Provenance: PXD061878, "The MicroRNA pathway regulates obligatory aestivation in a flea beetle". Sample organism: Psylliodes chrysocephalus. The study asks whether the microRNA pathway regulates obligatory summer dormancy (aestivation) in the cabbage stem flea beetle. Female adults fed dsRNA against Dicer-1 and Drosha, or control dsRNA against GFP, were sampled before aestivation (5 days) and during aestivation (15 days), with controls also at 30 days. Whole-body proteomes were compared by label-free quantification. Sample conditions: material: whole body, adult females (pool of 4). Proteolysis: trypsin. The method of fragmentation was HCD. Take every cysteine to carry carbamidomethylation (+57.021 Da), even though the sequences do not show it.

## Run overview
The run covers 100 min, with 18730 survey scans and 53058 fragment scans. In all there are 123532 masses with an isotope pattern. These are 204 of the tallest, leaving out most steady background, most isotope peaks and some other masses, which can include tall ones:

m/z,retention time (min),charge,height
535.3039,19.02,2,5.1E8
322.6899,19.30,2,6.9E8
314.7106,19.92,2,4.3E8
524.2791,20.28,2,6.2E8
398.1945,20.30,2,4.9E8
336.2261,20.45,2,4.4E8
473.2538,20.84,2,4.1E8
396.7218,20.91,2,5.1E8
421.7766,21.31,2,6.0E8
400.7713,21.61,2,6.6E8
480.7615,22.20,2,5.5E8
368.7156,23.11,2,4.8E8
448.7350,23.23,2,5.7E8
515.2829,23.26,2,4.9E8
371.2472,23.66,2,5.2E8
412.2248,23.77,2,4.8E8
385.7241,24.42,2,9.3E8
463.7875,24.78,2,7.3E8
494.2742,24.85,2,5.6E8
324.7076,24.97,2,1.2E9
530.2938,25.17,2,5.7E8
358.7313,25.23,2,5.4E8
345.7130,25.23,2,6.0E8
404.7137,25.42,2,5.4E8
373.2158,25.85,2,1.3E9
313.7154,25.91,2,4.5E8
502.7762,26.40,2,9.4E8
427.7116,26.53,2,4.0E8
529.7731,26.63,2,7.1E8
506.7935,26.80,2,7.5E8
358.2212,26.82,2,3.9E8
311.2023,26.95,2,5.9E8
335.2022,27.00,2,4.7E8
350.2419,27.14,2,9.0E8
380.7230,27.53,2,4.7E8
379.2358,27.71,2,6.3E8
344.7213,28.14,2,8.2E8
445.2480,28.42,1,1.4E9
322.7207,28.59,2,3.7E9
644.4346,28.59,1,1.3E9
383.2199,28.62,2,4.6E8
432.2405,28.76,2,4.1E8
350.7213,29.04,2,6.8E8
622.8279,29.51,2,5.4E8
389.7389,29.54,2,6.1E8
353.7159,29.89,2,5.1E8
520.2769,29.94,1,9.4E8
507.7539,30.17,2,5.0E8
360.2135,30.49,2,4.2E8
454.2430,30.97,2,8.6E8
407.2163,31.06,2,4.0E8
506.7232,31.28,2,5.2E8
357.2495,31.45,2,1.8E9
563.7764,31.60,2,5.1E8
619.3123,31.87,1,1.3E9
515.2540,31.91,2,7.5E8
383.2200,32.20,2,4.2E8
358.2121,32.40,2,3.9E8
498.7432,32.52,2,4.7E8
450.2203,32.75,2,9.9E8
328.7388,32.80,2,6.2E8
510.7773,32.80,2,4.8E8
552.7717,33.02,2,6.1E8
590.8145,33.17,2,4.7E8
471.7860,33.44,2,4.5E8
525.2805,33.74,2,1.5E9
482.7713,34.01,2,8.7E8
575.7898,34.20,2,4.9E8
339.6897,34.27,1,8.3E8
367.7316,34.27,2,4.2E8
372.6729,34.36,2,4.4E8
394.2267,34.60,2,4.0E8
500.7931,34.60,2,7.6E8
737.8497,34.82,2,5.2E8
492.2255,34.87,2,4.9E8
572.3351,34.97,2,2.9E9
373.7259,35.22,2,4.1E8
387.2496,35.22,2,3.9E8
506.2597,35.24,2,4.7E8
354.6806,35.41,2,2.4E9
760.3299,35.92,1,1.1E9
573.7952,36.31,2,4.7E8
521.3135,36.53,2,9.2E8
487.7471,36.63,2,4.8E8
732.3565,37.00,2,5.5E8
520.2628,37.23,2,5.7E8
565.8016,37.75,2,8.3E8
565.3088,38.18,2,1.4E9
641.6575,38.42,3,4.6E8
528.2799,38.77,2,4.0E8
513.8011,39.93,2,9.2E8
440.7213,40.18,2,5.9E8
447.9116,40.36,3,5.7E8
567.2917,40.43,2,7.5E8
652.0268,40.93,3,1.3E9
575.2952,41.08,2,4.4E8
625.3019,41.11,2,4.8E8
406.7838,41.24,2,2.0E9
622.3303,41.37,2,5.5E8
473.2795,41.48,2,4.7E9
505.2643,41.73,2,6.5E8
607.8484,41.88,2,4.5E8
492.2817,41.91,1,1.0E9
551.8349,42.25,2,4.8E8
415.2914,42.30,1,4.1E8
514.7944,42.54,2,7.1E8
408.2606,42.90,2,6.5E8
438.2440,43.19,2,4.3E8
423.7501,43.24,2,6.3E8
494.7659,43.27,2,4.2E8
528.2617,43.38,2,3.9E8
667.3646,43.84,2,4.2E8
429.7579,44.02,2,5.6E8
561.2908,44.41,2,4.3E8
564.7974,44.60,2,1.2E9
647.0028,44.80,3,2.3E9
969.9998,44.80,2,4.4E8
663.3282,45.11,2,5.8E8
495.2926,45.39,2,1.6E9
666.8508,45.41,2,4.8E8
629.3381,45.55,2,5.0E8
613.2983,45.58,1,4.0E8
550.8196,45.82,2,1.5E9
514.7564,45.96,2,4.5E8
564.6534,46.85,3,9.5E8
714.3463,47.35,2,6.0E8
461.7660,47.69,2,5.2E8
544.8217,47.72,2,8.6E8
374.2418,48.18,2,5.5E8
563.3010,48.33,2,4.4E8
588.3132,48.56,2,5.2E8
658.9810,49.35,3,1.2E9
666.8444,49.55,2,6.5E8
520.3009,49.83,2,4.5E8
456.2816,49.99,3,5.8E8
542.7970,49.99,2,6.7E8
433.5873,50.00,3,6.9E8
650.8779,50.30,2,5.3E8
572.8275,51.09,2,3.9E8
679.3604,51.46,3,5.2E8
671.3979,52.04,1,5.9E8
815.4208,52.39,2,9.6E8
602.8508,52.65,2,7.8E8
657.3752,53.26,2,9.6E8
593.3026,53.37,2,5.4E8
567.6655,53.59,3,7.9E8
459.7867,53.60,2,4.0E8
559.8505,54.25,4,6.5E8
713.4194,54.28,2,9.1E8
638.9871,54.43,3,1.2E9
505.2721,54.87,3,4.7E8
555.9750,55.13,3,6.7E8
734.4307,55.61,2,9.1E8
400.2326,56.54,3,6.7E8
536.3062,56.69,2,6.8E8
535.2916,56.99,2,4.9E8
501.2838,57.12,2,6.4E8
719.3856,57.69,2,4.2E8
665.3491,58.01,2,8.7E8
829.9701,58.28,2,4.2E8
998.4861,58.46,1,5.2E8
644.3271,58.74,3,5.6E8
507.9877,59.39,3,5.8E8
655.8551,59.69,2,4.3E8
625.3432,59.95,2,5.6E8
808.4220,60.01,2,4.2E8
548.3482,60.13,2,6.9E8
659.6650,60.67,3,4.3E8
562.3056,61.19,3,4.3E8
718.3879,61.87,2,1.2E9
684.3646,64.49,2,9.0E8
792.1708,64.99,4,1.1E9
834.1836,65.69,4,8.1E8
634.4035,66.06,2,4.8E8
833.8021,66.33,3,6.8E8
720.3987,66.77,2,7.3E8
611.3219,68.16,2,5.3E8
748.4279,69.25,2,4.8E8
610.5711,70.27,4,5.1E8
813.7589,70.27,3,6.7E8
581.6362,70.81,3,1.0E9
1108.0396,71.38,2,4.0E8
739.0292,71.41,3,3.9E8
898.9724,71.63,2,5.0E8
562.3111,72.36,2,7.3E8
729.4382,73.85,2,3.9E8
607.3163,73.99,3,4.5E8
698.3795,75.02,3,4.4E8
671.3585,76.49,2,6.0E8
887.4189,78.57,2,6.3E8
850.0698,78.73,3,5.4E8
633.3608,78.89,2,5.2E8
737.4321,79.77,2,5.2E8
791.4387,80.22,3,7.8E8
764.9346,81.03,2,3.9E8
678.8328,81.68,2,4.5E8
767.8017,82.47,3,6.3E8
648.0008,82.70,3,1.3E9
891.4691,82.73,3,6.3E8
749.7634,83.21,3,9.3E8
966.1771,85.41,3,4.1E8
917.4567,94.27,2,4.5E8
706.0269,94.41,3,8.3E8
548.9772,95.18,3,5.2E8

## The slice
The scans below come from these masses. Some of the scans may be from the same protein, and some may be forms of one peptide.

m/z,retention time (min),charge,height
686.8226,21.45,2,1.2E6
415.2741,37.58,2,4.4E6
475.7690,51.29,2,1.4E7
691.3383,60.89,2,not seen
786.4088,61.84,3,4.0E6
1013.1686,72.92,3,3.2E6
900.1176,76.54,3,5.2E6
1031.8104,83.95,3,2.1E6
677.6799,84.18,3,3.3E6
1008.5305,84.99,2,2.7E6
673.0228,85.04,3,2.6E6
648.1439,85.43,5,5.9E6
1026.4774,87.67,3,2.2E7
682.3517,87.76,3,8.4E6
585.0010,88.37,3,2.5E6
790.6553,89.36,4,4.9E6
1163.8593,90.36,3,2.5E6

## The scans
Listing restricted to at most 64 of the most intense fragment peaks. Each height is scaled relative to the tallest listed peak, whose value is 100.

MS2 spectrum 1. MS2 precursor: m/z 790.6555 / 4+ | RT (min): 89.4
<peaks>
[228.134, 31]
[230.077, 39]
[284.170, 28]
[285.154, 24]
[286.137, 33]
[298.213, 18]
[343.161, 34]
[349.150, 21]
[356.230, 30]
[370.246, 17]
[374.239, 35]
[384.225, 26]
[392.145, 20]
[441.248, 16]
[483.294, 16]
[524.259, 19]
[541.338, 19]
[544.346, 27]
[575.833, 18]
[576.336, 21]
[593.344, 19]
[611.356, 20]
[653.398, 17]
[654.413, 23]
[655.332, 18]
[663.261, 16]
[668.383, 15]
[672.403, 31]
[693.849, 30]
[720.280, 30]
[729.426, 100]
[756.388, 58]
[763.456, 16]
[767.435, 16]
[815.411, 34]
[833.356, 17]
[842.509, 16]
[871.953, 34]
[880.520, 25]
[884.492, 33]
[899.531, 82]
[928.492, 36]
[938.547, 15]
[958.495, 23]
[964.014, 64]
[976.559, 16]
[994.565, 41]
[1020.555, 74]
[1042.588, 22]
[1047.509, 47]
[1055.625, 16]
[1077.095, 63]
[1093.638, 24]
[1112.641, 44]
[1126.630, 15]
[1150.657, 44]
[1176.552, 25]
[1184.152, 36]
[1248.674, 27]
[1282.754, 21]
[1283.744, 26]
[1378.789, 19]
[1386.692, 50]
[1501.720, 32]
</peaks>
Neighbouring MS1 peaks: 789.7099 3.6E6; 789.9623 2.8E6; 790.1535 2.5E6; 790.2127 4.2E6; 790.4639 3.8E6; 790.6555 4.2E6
Peak labels: 284.170 -> y2 +HK, 756.388 -> y6, 1047.509 -> y8 +YQ, 524.259 -> y8 2+, 1176.552 -> y9 +E, 1386.692 -> y11 +PL, 693.849 -> y11 2+, 1501.720 -> y12 +D, 815.411 -> y13 2+ +K, 871.953 -> y14 2+ +L, 928.492 -> y15 2+ +L, 964.014 -> y16 2+ +A, 1020.555 -> y17 2+ +L, 1077.095 -> y18 2+ +I, 1126.630 -> y19 2+ +V, 1184.152 -> y20 2+ +D, 1248.674 -> y21 2+ +E, 286.137 -> b3 +GDL, 343.161 -> b4 +G, 228.134 -> internal-LGG, 230.077 -> internal-GGD, 298.213 -> internal-ILA, 392.145 -> internal-DFE
Shortlist:
1) GDLGGDFEDVILALLKDPLEYQTEELHK at M+2 (99%)

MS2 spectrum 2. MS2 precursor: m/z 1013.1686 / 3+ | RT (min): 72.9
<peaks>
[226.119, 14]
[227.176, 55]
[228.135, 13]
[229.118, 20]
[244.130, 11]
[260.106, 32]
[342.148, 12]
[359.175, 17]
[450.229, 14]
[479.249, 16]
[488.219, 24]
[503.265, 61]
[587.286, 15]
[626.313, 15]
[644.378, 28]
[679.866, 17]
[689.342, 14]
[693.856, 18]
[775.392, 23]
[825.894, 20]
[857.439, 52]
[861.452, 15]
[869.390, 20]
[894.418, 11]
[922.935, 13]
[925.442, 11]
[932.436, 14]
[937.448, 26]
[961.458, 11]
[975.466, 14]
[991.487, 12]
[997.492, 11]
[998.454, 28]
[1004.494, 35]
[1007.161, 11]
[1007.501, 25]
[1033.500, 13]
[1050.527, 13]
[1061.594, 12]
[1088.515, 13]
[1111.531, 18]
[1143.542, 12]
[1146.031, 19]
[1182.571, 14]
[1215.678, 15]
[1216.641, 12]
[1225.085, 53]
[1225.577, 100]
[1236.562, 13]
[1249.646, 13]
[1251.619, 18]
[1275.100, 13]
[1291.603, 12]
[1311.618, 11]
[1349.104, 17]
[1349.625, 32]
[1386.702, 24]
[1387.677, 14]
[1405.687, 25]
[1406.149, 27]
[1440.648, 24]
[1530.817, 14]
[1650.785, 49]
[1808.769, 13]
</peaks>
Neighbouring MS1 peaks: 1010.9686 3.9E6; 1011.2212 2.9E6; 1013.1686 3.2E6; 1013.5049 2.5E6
Peak labels: 479.249 -> y5, 626.313 -> y6 +F, 869.390 -> y8 +NE, 998.454 -> y9 +E, 1111.531 -> y10 +I, 1182.571 -> y11 +A, 1311.618 -> y12 +E, 1440.648 -> y13 +E, 1650.785 -> y15 +PI, 825.894 -> y15 2+, 894.418 -> y16 2+ +H, 922.935 -> y17 2+ +G, 1088.515 -> y20 2+ +SMI, 1146.031 -> y21 2+ +D, 1291.603 -> y23 2+ +KY, 1349.104 -> y24 2+ +D, 1405.687 -> y25 2+ +I, 937.448 -> y25 3+, 227.176 -> b2 +LI, 1249.646 -> b11, 1386.702 -> b12 +H, 693.856 -> b12 2+, 1007.161 -> parent-NH3 3+, 1007.501 -> parent-NH3 3+ isotope
Shortlist:
1) LIIDKYDSMIGHPIEEAIENEFSGSTK at M+1 (99%)

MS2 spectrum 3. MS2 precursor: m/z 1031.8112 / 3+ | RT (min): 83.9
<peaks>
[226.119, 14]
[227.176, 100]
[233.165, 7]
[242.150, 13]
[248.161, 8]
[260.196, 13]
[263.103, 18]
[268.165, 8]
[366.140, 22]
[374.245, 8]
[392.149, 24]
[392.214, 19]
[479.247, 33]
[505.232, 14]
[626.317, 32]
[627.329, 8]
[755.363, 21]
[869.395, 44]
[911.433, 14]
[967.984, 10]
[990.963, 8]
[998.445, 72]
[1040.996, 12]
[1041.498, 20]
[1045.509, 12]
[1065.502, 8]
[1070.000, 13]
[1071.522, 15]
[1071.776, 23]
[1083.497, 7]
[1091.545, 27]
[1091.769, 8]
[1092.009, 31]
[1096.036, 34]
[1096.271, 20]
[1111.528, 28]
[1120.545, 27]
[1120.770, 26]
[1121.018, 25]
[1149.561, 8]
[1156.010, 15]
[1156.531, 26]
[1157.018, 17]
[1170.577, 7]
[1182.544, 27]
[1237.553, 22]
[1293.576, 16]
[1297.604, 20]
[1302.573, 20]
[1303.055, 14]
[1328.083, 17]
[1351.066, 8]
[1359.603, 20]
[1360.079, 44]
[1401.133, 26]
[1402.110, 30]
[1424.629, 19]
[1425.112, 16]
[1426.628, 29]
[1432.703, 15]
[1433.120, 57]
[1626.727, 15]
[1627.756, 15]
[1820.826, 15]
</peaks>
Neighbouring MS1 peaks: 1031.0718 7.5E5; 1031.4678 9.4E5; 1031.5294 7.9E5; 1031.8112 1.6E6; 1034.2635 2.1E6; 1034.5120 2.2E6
Peak labels: 248.161 -> y2 +TK, 392.214 -> y4 +GS, 479.247 -> y5 +S, 626.317 -> y6 +F, 755.363 -> y7 +E, 869.395 -> y8 +N, 998.445 -> y9 +E, 1111.528 -> y10 +I, 1182.544 -> y11 +A, 1297.604 -> y12 +D, 1426.628 -> y13 +E, 1626.727 -> y15 +SI, 1820.826 -> y17 +GH, 1040.996 -> y19 2+ +M(ox)I, 1156.010 -> y21 2+ +ET, 1237.553 -> y22 2+ +Y, 1359.603 -> y24 2+ +DE, 1433.120 -> y25 2+ +F, 227.176 -> b2 +LI, 374.245 -> b3 +F, 990.963 -> b17 2+, 1293.576 -> y23-NH3 2+, 1351.066 -> y24-NH3 2+, 1401.133 -> y25-CH4SO 2+, 1424.629 -> y25-NH3 2+, 263.103 -> internal-FD, 392.149 -> internal-FDE, 505.232 -> internal-IFDE, 1041.498 -> y19 2+ isotope
Shortlist:
1) LIFDEYETM(ox)IGHSIEDAIENEFSGSTK at M+2 (99%)

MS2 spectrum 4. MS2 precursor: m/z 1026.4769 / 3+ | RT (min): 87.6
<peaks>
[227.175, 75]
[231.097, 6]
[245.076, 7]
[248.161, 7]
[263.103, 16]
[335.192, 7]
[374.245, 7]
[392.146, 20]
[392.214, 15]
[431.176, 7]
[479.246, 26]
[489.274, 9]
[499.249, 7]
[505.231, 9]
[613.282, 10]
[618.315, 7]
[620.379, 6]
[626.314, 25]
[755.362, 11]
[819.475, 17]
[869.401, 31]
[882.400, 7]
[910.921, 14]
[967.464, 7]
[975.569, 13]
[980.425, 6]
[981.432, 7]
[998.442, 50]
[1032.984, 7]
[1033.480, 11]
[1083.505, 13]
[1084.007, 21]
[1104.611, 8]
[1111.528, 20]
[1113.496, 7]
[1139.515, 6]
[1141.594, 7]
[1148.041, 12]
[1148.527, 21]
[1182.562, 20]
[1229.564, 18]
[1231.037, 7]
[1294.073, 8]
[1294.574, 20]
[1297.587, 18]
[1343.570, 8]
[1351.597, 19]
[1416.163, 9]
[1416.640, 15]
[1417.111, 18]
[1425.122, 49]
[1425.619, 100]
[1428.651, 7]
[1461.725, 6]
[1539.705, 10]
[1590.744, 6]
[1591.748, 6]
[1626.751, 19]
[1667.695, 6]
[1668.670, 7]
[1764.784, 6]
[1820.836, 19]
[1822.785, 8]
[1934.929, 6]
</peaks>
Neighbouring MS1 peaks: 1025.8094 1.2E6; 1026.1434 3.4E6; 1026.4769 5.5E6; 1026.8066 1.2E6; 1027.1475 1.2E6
Peak labels: 248.161 -> y2 +TK, 335.192 -> y3 +S, 392.214 -> y4 +G, 479.246 -> y5 +S, 626.314 -> y6 +F, 755.362 -> y7 +E, 869.401 -> y8 +N, 998.442 -> y9 +E, 1111.528 -> y10 +I, 1182.562 -> y11 +A, 1297.587 -> y12 +D, 1539.705 -> y14 +IE, 1626.751 -> y15 +S, 882.400 -> y16 2+ +H, 1820.836 -> y17 +G, 910.921 -> y17 2+, 967.464 -> y18 2+ +I, 1032.984 -> y19 2+ +M, 1083.505 -> y20 2+ +T, 1148.041 -> y21 2+ +E, 1229.564 -> y22 2+ +Y, 1294.073 -> y23 2+ +E, 1351.597 -> y24 2+ +D, 1425.122 -> y25 2+ +F, 227.175 -> b2 +LI, 374.245 -> b3 +F, 489.274 -> b4 +D, 618.315 -> b5 +E, 980.425 -> y9-H2O, 981.432 -> y9-NH3, 1139.515 -> y21-NH3 2+, 231.097 -> internal-ET, 245.076 -> internal-DE, 263.103 -> internal-FD, 392.146 -> internal-FDE, 505.231 -> internal-IFDE, 1033.480 -> y19 2+ isotope, 1084.007 -> y20 2+ isotope, 1294.574 -> y23 2+ isotope, 1425.619 -> y25 2+ isotope
Shortlist:
1) LIFDEYETMIGHSIEDAIENEFSGSTK at M+2 (99%)

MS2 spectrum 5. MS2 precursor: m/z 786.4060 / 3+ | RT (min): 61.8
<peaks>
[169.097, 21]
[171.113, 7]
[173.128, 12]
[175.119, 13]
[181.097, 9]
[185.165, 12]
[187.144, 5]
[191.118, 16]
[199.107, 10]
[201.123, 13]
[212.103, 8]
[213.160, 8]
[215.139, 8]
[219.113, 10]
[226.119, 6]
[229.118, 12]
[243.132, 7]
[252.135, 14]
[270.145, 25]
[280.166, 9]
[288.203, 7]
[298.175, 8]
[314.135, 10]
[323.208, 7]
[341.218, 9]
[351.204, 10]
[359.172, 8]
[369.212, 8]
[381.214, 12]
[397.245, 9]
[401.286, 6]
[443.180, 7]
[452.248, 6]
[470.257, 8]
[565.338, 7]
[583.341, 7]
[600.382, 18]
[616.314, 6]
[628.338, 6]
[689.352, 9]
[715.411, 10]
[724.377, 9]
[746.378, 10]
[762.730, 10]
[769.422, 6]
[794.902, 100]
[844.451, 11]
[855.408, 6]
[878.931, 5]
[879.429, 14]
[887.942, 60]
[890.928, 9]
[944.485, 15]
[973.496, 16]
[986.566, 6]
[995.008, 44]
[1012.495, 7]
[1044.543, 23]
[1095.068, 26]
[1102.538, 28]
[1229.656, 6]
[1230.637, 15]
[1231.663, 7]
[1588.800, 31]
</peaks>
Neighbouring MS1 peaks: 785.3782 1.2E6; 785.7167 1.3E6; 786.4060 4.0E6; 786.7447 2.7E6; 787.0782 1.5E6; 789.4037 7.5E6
Peak labels: 175.119 -> y1 +R, 288.203 -> y2 +L, 401.286 -> y3 +I, 600.382 -> y5 +AQ, 715.411 -> y6 +D, 844.451 -> y7 +E, 973.496 -> y8 +E, 1102.538 -> y9 +E, 1230.637 -> y10 +K, 689.352 -> y11 2+ +F, 746.378 -> y12 2+ +N, 1588.800 -> y13 +P, 794.902 -> y13 2+, 887.942 -> y14 2+ +W, 944.485 -> y15 2+ +L, 995.008 -> y16 2+ +T, 1044.543 -> y17 2+ +V, 1095.068 -> y18 2+ +T, 762.730 -> y19 3+ +P, 169.097 -> b2 +AP, 270.145 -> b3 +T, 369.212 -> b4 +V, 470.257 -> b5 +T, 583.341 -> b6 +L, 769.422 -> b7 +W, 628.338 -> b11 2+, 879.429 -> b15 2+, 878.931 -> y14-H2O 2+, 252.135 -> b3-H2O, 351.204 -> b4-H2O, 452.248 -> b5-H2O, 565.338 -> b6-H2O, 341.218 -> a4, 171.113 -> internal-PT-CO, 173.128 -> internal-TV-CO, 181.097 -> internal-PT-H2O, 187.144 -> internal-TL-CO, 199.107 -> internal-PT, 201.123 -> internal-TV, 212.103 -> internal-PN, 215.139 -> internal-TL, 280.166 -> internal-PTV-H2O, 298.175 -> internal-PTV, 359.172 -> internal-PNF, 616.314 -> internal-PNFKE
Shortlist:
1) APTVTLWPNFKEEEDAQILR (99%)

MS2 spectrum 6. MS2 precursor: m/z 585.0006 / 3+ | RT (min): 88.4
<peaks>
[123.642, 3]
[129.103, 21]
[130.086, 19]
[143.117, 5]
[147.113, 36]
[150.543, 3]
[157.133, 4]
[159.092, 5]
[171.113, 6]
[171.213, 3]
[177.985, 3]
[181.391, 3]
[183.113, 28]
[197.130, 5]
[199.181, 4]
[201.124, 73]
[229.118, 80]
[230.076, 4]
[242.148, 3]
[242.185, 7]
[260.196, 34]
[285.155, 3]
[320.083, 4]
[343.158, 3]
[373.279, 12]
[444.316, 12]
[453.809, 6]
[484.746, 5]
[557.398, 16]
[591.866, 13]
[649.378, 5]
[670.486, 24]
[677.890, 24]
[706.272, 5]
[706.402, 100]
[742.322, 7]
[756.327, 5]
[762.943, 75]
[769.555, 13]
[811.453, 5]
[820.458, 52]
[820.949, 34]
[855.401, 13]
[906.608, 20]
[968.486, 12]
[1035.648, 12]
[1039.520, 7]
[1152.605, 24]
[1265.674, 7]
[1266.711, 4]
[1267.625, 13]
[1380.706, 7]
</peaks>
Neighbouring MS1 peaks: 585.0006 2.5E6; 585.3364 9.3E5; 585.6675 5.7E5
Peak labels: 147.113 -> y1 +K, 260.196 -> y2 +L, 373.279 -> y3 +L, 444.316 -> y4 +A, 557.398 -> y5 +L, 670.486 -> y6 +I, 769.555 -> y7 +V, 906.608 -> y8 +H, 453.809 -> y8 2+, 1035.648 -> y9 +E, 591.866 -> y10 2+ +F, 649.378 -> y11 2+ +D, 677.890 -> y12 2+ +G, 706.402 -> y13 2+ +G, 762.943 -> y14 2+ +L, 820.458 -> y15 2+ +D, 229.118 -> b2 +ID, 1380.706 -> b13, 129.103 -> y1-H2O, 130.086 -> y1-NH3, 242.185 -> y2-H2O, 811.453 -> y15-H2O 2+, 201.124 -> a2, 143.117 -> internal-LG-CO, 171.113 -> internal-LG, 230.076 -> internal-GGD, 343.158 -> internal-DLGG
Shortlist:
1) IDLGGDFEHVILALLK (99%)

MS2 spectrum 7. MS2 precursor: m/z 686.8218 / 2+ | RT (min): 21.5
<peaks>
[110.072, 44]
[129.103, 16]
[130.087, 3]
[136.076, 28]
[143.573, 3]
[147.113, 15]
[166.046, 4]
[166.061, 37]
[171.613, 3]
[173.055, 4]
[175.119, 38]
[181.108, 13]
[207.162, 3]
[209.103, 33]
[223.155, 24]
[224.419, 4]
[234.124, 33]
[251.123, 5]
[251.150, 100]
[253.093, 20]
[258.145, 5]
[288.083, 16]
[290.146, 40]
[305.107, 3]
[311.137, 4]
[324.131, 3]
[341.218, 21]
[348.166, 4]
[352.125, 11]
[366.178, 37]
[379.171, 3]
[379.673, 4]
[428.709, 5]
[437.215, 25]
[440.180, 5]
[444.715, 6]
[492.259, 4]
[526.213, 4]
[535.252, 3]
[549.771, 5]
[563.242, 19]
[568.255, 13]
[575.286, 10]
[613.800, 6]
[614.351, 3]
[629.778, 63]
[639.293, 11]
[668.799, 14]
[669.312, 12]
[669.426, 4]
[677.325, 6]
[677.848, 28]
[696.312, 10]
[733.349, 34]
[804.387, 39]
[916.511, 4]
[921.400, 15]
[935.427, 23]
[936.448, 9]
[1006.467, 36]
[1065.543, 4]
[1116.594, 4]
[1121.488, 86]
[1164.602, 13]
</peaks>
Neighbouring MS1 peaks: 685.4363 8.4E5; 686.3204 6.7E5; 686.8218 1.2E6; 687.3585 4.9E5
Peak labels: 175.119 -> y1 +R, 290.146 -> y2 +D, 563.242 -> y5 +GTD, 733.349 -> y7 +GL, 804.387 -> y8 +A, 935.427 -> y9 +M, 1006.467 -> y10 +A, 1121.488 -> y11 +D, 629.778 -> y12 2+ +H, 251.150 -> b2 +LH, 366.178 -> b3 +D, 437.215 -> b4 +A, 568.255 -> b5 +M, 639.293 -> b6 +A, 696.312 -> b7 +G, 348.166 -> b3-H2O, 223.155 -> a2, 253.093 -> internal-HD, 324.131 -> internal-HDA, 110.072 -> H immonium
Shortlist:
1) LHDAMAGLGTDDR at M+1 (99%)

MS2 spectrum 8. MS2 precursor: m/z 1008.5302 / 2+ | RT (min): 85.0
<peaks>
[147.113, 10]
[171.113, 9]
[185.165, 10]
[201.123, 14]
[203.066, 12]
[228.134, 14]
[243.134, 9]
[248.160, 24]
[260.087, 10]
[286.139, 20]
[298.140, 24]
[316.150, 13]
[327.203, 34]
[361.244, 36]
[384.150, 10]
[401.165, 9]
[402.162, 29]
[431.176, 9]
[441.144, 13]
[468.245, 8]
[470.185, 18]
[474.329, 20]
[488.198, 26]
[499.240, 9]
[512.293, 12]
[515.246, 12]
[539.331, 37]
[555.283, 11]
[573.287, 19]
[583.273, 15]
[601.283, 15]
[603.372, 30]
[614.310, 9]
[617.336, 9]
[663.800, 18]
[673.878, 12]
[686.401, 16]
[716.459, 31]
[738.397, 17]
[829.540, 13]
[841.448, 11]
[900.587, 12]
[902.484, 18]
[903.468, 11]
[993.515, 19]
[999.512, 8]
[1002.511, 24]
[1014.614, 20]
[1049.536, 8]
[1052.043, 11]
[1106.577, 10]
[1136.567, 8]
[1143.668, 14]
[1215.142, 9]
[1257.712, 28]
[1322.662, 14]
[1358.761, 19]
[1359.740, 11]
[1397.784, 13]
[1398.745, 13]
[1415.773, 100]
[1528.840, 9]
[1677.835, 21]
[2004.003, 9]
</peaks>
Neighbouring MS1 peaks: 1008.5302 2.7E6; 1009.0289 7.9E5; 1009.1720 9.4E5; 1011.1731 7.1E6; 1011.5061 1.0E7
Peak labels: 147.113 -> y1 +K, 248.160 -> y2 +T, 361.244 -> y3 +L, 474.329 -> y4 +I, 603.372 -> y5 +E, 716.459 -> y6 +I, 829.540 -> y7 +I, 1014.614 -> y9 +NA, 1143.668 -> y10 +E, 1257.712 -> y11 +N, 1358.761 -> y12 +T, 1415.773 -> y13 +G, 1528.840 -> y14 +L, 203.066 -> b2 +DS, 316.150 -> b3 +L, 431.176 -> b4 +D, 488.198 -> b5 +G, 601.283 -> b6 +L, 1398.745 -> y13-NH3, 298.140 -> b3-H2O, 470.185 -> b5-H2O, 583.273 -> b6-H2O, 573.287 -> a6, 999.512 -> parent-H2O 2+, 171.113 -> internal-GL, 201.123 -> internal-SL, 228.134 -> internal-GLG, 243.134 -> internal-IE, 286.139 -> internal-LDG, 402.162 -> internal-GTNE
Shortlist:
1) DSLDGLGTNENAIIEILTK (99%)

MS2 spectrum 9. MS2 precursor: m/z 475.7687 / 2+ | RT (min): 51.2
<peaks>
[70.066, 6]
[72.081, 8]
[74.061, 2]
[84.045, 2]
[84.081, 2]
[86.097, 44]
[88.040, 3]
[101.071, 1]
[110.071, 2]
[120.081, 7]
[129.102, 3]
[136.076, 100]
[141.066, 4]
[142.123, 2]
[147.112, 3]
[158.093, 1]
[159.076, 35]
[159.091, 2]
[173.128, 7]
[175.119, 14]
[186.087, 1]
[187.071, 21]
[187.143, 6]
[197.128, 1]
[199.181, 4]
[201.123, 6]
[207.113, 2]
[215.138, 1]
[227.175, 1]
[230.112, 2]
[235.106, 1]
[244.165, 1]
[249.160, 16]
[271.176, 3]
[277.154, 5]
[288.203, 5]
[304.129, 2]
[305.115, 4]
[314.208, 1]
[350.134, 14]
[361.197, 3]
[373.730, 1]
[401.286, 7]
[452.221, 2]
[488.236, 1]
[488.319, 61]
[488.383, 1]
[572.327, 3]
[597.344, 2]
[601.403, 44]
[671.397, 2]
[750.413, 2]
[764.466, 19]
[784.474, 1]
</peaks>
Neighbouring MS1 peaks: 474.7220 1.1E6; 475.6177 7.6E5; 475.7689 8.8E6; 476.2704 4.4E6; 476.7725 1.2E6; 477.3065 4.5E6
Peak labels: 175.119 -> y1 +R, 288.203 -> y2 +I, 401.286 -> y3 +L, 488.319 -> y4 +S, 601.403 -> y5 +L, 764.466 -> y6 +Y, 187.071 -> b2 +DA, 350.134 -> b3 +Y, 158.093 -> y1-NH3, 271.176 -> y2-NH3, 373.730 -> y6-H2O 2+, 88.040 -> a1, 159.076 -> a2, 173.128 -> internal-LS-CO, 199.181 -> internal-LI-CO, 201.123 -> internal-LS, 207.113 -> internal-AY-CO, 227.175 -> internal-LI, 235.106 -> internal-AY, 249.160 -> internal-YL-CO, 277.154 -> internal-YL, 314.208 -> internal-LSL, 86.097 -> L/I immonium, 136.076 -> Y immonium
Shortlist:
1) DAYLSLIR (99%)

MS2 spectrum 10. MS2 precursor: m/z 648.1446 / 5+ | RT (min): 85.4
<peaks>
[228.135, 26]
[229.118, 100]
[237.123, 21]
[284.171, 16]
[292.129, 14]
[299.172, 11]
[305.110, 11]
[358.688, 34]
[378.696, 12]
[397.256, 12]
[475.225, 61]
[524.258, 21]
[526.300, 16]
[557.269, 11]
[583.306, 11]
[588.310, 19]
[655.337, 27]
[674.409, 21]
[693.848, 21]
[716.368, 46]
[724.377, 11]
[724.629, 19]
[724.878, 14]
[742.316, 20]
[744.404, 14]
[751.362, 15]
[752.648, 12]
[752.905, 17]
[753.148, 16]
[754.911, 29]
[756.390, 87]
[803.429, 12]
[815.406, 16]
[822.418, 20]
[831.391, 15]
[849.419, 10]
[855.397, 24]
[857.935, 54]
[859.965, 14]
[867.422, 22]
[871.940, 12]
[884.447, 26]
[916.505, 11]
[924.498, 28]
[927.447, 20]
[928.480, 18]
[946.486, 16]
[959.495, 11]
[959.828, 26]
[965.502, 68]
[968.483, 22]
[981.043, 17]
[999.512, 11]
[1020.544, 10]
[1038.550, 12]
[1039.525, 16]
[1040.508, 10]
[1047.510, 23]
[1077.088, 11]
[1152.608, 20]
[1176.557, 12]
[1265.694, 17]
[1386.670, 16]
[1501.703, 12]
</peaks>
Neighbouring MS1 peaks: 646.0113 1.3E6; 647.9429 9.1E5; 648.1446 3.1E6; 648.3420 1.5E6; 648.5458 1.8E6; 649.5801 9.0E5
Peak labels: 284.171 -> y2 +HK, 397.256 -> y3 +L, 526.300 -> y4 +E, 655.337 -> y5 +E, 756.390 -> y6 +T, 378.696 -> y6 2+, 884.447 -> y7 +Q, 1047.510 -> y8 +Y, 524.258 -> y8 2+, 1176.557 -> y9 +E, 1386.670 -> y11 +PL, 693.848 -> y11 2+, 1501.703 -> y12 +D, 751.362 -> y12 2+, 815.406 -> y13 2+ +K, 871.940 -> y14 2+ +L, 928.480 -> y15 2+ +L, 1020.544 -> y17 2+ +LA, 1077.088 -> y18 2+ +I, 946.486 -> y24 3+, 965.502 -> y25 3+ +G, 229.118 -> b2 +ID, 867.422 -> y7-NH3, 916.505 -> b17-H2O 2+, 228.135 -> internal-LGG, 292.129 -> internal-YQ
Shortlist:
1) IDLGGDFEHVILALLKDPLEYQTEELHK at M+1 (99%)

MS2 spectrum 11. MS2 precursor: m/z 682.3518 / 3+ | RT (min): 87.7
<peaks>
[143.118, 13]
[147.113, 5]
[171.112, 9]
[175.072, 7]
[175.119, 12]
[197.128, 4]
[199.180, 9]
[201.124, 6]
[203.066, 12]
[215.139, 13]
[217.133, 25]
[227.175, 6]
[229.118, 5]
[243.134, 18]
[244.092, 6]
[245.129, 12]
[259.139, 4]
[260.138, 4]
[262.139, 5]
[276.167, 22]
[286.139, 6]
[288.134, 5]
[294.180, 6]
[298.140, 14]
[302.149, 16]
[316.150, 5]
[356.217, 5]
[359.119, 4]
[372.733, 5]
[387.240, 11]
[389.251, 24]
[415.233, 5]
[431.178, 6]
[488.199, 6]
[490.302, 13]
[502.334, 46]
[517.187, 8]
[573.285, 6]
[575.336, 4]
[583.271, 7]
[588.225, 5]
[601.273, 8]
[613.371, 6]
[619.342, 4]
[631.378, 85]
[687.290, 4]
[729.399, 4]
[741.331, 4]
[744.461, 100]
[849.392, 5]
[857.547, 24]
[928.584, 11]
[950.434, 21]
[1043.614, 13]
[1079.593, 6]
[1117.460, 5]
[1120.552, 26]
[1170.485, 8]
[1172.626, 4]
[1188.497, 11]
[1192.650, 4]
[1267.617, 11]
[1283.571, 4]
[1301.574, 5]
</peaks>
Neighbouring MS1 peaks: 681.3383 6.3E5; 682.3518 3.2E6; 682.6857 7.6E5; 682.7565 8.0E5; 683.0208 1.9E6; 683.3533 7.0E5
Peak labels: -
Shortlist: unidentified

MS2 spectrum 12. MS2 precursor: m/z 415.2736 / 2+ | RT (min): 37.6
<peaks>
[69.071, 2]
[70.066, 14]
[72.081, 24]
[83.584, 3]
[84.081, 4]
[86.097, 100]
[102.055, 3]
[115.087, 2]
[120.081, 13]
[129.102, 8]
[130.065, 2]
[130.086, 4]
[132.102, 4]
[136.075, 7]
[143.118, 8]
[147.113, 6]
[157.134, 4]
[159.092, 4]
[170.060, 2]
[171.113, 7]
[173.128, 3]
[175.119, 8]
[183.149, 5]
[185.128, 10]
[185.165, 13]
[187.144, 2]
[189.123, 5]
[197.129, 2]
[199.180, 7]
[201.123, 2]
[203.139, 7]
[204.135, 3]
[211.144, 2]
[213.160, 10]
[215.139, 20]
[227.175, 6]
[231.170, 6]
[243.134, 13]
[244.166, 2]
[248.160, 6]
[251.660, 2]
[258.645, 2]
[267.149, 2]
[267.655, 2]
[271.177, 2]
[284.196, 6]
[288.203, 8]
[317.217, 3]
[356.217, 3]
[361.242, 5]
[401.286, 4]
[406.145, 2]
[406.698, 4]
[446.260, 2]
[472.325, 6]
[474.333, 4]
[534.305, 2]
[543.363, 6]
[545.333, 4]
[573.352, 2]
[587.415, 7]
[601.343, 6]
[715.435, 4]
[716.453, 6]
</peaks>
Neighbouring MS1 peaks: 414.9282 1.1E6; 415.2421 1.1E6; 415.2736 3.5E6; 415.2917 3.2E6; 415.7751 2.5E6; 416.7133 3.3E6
Peak labels: 147.113 -> y1 +K, 248.160 -> y2 +T, 361.242 -> y3 +I, 474.333 -> y4 +L, 716.453 -> y6 +LE, 227.175 -> b2 +LL, 356.217 -> b3 +E, 129.102 -> y1-H2O, 130.086 -> y1-NH3, 199.180 -> a2, 84.081 -> K-NH3 immonium, 86.097 -> L/I immonium, 102.055 -> E immonium
Shortlist:
1) LLELITK (45%)
2) IIEILTK (45%)
3) ILELITK (10%)
The I/L forms fit the peaks equally well.
Likely co-fragmented peptide: LGLVELGK, 2+, precursor 414.76. Ions: 171.113 -> b2, 204.135 -> y2, 284.196 -> b3, 317.217 -> y3, 446.260 -> y4, 715.435 -> y7

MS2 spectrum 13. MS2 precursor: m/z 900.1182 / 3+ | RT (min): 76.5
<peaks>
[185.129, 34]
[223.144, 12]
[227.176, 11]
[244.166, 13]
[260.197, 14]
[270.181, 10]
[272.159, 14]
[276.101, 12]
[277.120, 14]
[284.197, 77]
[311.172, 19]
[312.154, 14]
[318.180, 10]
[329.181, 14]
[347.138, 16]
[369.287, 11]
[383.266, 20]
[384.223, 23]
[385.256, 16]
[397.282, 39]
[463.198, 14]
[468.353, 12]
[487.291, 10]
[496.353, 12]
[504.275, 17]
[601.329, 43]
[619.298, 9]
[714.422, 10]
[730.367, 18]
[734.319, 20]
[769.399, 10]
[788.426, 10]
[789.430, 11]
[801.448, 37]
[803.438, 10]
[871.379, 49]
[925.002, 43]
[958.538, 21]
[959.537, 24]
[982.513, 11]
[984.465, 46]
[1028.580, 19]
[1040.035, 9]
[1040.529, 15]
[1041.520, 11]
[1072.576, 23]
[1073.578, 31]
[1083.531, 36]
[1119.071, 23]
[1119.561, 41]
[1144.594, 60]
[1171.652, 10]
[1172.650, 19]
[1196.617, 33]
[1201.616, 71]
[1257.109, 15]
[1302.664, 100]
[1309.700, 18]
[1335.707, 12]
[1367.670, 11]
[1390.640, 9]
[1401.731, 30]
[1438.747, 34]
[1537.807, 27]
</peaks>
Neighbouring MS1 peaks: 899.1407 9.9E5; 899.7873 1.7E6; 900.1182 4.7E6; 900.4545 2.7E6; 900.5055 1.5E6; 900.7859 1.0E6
Peak labels: 260.197 -> y2 +IK, 619.298 -> y5 +DDE, 734.319 -> y6 +D, 871.379 -> y7 +H, 984.465 -> y8 +I, 1083.531 -> y9 +V, 1196.617 -> y10 +L, 1309.700 -> y11 +I, 1438.747 -> y12 +E, 1537.807 -> y13 +V, 769.399 -> y13 2+, 925.002 -> y16 2+ +PTL, 982.513 -> y17 2+ +D, 1040.035 -> y18 2+ +D, 1119.071 -> y20 2+ +GT, 185.129 -> b2 +AI, 272.159 -> b3 +S, 329.181 -> b4 +G, 311.172 -> b4-H2O, 244.166 -> a3, 276.101 -> internal-SGM, 347.138 -> internal-GMGT, 1040.529 -> y18 2+ isotope
Shortlist:
1) AISGMGTDDPTLVEILVIHDDDEIK at M+2 (99%)

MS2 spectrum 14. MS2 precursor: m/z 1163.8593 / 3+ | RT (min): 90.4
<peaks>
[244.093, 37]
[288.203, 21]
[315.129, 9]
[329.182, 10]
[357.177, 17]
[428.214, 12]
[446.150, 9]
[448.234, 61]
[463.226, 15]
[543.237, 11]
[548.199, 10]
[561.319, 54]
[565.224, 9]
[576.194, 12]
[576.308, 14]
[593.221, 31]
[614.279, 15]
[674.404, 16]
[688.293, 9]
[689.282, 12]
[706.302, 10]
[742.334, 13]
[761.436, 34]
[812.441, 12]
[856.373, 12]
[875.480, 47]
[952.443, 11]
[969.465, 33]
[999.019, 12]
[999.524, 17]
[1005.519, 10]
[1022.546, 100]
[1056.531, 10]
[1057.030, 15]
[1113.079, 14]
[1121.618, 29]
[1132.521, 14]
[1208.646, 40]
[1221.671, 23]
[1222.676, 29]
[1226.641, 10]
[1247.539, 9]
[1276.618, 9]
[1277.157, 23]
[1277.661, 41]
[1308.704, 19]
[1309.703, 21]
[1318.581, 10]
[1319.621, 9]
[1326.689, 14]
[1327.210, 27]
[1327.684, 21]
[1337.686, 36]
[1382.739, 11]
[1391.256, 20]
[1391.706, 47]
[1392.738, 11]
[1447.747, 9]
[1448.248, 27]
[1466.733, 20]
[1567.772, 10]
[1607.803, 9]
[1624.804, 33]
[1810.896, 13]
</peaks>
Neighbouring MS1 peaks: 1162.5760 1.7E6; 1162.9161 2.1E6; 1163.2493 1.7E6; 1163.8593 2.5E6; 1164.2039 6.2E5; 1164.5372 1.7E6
Peak labels: 288.203 -> y2 +IR, 448.234 -> y3 +C, 561.319 -> y4 +L, 674.404 -> y5 +I, 761.436 -> y6 +S, 875.480 -> y7 +N, 1022.546 -> y8 +F, 1121.618 -> y9 +V, 1208.646 -> y10 +S, 1337.686 -> y11 +E, 1466.733 -> y12 +E, 1567.772 -> y13 +T, 1624.804 -> y14 +G, 1810.896 -> y15 +W, 244.093 -> b3 +DGA, 357.177 -> b4 +I, 428.214 -> b5 +A, 543.237 -> b6 +D, 614.279 -> b7 +A, 742.334 -> b8 +Q, 856.373 -> b9 +N, 969.465 -> b10 +L, 1132.521 -> b11 +Y, 1247.539 -> b12 +D, 1318.581 -> b13 +A, 1005.519 -> y8-NH3, 952.443 -> b10-NH3, 329.182 -> a4, 315.129 -> internal-DAQ
Shortlist:
1) DGAIADAQNLYDAGESSWGTEESVFNSILCIR at M+1 (90%)

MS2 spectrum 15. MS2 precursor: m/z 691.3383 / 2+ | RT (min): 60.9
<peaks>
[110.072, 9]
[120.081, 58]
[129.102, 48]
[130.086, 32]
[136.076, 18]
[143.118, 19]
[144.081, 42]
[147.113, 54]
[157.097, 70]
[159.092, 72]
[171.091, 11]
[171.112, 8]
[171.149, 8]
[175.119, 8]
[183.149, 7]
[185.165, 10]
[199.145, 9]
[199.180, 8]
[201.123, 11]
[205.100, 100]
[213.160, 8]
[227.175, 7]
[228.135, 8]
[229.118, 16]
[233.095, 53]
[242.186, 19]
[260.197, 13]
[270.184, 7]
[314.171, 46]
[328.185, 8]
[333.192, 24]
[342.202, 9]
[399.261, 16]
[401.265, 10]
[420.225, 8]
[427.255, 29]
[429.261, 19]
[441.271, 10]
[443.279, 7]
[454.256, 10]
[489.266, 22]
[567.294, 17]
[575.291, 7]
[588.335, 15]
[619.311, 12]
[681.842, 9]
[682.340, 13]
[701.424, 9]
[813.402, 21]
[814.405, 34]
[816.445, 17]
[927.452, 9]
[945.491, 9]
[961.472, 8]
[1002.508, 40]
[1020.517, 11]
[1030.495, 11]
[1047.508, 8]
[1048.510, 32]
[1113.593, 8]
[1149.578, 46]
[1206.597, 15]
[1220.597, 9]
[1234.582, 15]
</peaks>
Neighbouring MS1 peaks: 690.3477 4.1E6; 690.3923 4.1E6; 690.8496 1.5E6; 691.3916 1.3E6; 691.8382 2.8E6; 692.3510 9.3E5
Peak labels: 147.113 -> y1 +K, 260.197 -> y2 +L, 489.266 -> y4 +ND, 588.335 -> y5 +V, 701.424 -> y6 +L, 816.445 -> y7 +D, 945.491 -> y8 +E, 1002.508 -> y9 +G, 1149.578 -> y10 +F, 575.291 -> y10 2+, 233.095 -> b2 +TM, 129.102 -> y1-H2O, 130.086 -> y1-NH3, 242.186 -> y2-H2O, 205.100 -> a2, 328.185 -> internal-DLV, 120.081 -> F immonium
Shortlist:
1) TMFGEDLVNDLK (99%)

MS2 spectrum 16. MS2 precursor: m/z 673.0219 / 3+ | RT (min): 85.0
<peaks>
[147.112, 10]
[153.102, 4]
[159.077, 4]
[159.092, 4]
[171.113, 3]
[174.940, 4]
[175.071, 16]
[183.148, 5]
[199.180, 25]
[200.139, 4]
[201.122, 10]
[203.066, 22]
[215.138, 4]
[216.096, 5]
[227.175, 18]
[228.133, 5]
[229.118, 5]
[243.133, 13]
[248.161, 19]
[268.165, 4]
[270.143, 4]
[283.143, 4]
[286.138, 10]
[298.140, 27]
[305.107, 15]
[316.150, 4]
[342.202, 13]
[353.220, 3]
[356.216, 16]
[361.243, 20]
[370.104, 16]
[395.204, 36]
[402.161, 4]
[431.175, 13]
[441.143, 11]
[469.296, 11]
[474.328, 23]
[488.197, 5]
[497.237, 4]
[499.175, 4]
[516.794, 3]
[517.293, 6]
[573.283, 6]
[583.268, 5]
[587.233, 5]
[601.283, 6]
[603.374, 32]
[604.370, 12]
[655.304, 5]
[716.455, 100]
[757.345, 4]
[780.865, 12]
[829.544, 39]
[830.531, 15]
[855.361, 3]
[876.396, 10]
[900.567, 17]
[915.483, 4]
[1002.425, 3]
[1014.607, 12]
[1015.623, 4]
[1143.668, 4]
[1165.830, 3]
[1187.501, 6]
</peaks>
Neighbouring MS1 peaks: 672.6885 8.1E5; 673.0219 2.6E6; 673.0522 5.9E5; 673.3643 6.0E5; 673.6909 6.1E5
Peak labels: 147.112 -> y1 +K, 248.161 -> y2 +T, 361.243 -> y3 +L, 474.328 -> y4 +I, 603.374 -> y5 +E, 716.455 -> y6 +I, 829.544 -> y7 +I, 900.567 -> y8 +A, 1014.607 -> y9 +N, 1143.668 -> y10 +E, 203.066 -> b2 +DS, 316.150 -> b3 +L, 431.175 -> b4 +D, 488.197 -> b5 +G, 601.283 -> b6 +L, 1002.425 -> b10, 1187.501 -> b12 +NA, 298.140 -> b3-H2O, 583.268 -> b6-H2O, 175.071 -> a2, 573.283 -> a6, 159.077 -> internal-GT, 171.113 -> internal-GL, 199.180 -> internal-II-CO, 201.122 -> internal-SL, 215.138 -> internal-LT, 216.096 -> internal-TN, 227.175 -> internal-II, 228.133 -> internal-GLG, 229.118 -> internal-LD, 243.133 -> internal-IE, 286.138 -> internal-LDG, 356.216 -> internal-IIE, 402.161 -> internal-GTNE
Shortlist:
1) DSLDGLGTNENAIIEILTK at M+1 (99%)

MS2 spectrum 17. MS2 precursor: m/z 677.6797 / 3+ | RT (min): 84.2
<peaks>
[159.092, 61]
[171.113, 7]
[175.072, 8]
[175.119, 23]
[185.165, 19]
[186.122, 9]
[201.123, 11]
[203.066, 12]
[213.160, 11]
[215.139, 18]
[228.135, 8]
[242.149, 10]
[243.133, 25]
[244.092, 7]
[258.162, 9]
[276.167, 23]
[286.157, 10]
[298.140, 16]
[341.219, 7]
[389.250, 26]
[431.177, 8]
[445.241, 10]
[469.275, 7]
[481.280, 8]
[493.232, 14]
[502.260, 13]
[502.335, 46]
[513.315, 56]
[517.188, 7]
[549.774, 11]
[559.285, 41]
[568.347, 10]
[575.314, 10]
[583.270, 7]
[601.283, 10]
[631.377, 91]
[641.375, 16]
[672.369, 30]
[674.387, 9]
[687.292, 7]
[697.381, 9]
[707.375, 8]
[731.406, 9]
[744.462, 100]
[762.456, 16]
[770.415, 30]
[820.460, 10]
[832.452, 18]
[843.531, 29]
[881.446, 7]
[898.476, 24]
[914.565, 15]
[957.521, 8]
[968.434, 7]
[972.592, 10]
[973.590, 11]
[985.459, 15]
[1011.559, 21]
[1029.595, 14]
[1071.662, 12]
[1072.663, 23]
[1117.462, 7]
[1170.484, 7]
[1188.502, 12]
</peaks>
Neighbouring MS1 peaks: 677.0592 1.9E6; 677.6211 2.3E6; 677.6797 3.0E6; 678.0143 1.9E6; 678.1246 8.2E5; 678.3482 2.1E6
Peak labels: 175.119 -> y1 +R, 276.167 -> y2 +T, 389.250 -> y3 +L, 502.335 -> y4 +I, 631.377 -> y5 +E, 744.462 -> y6 +I, 843.531 -> y7 +V, 914.565 -> y8 +A, 1029.595 -> y9 +D, 203.066 -> b2 +DS, 431.177 -> b4 +LD, 601.283 -> b6 +GL, 1117.462 -> b11, 1188.502 -> b12 +A, 186.122 -> y3-H2O 2+, 298.140 -> b3-H2O, 583.270 -> b6-H2O, 1170.484 -> b12-H2O, 175.072 -> a2, 171.113 -> internal-GL, 185.165 -> internal-VI-CO, 201.123 -> internal-SL, 213.160 -> internal-VI, 215.139 -> internal-LT, 228.135 -> internal-GLG, 243.133 -> internal-IE, 244.092 -> internal-NE
Shortlist:
1) DSLDGLGTNEDAVIEILTR (99%)
Likely co-fragmented peptide: VWDITMQDLVTGVATLDR, 3+, precursor 678.35. Ions: 286.157 -> b2, 575.314 -> y5, 674.387 -> y6, 731.406 -> y7, 832.452 -> y8

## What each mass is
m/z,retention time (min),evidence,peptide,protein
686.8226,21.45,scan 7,LHDAMAGLGTDDR at M+1,Annexin (A0A9P0CGE6)
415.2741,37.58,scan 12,LLELITK (I or L uncertain),Annexin (A0A9P0CGE6)
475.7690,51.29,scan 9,DAYLSLIR,Annexin (A0A9P0CGE6)
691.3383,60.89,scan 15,TMFGEDLVNDLK,Annexin (A0A9P0CGE6)
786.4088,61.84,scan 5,APTVTLWPNFKEEEDAQILR,Annexin (A0A9P0CGE6)
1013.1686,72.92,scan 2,LIIDKYDSMIGHPIEEAIENEFSGSTK at M+1,Annexin (A0A9P0CGE6)
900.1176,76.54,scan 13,AISGMGTDDPTLVEILVIHDDDEIK at M+2,Annexin (A0A9P0CGE6)
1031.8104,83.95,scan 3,LIFDEYETM(ox)IGHSIEDAIENEFSGSTK at M+2,Annexin (A0A9P0CGE6)
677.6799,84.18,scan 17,DSLDGLGTNEDAVIEILTR,Annexin (A0A9P0CGE6)
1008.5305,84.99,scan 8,DSLDGLGTNENAIIEILTK,Annexin (A0A9P0CGE6)
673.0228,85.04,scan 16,DSLDGLGTNENAIIEILTK at M+1,Annexin (A0A9P0CGE6)
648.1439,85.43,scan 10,IDLGGDFEHVILALLKDPLEYQTEELHK at M+1,Annexin (A0A9P0CGE6)
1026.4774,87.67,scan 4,LIFDEYETMIGHSIEDAIENEFSGSTK at M+2,Annexin (A0A9P0CGE6)
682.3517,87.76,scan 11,unknown,-
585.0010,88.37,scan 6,IDLGGDFEHVILALLK,Annexin (A0A9P0CGE6)
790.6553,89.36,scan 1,GDLGGDFEDVILALLKDPLEYQTEELHK at M+2,Annexin (A0A9P0CGE6)
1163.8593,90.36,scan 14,DGAIADAQNLYDAGESSWGTEESVFNSILCIR at M+1,Annexin (A0A9P0CGE6)

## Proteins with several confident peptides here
- Scans 1, 2, 3, 4, 5, 6, 7, 8, 9, 10, 12, 13, 14, 15, 16 and 17: 14 peptides of Annexin (PSYICH_LOCUS1596, A0A9P0CGE6). These scans cover residues 2-40, 55-94, 204-238, 251-263, 317-335, 362-414, 461-492 and 499-525 of its 608 residues.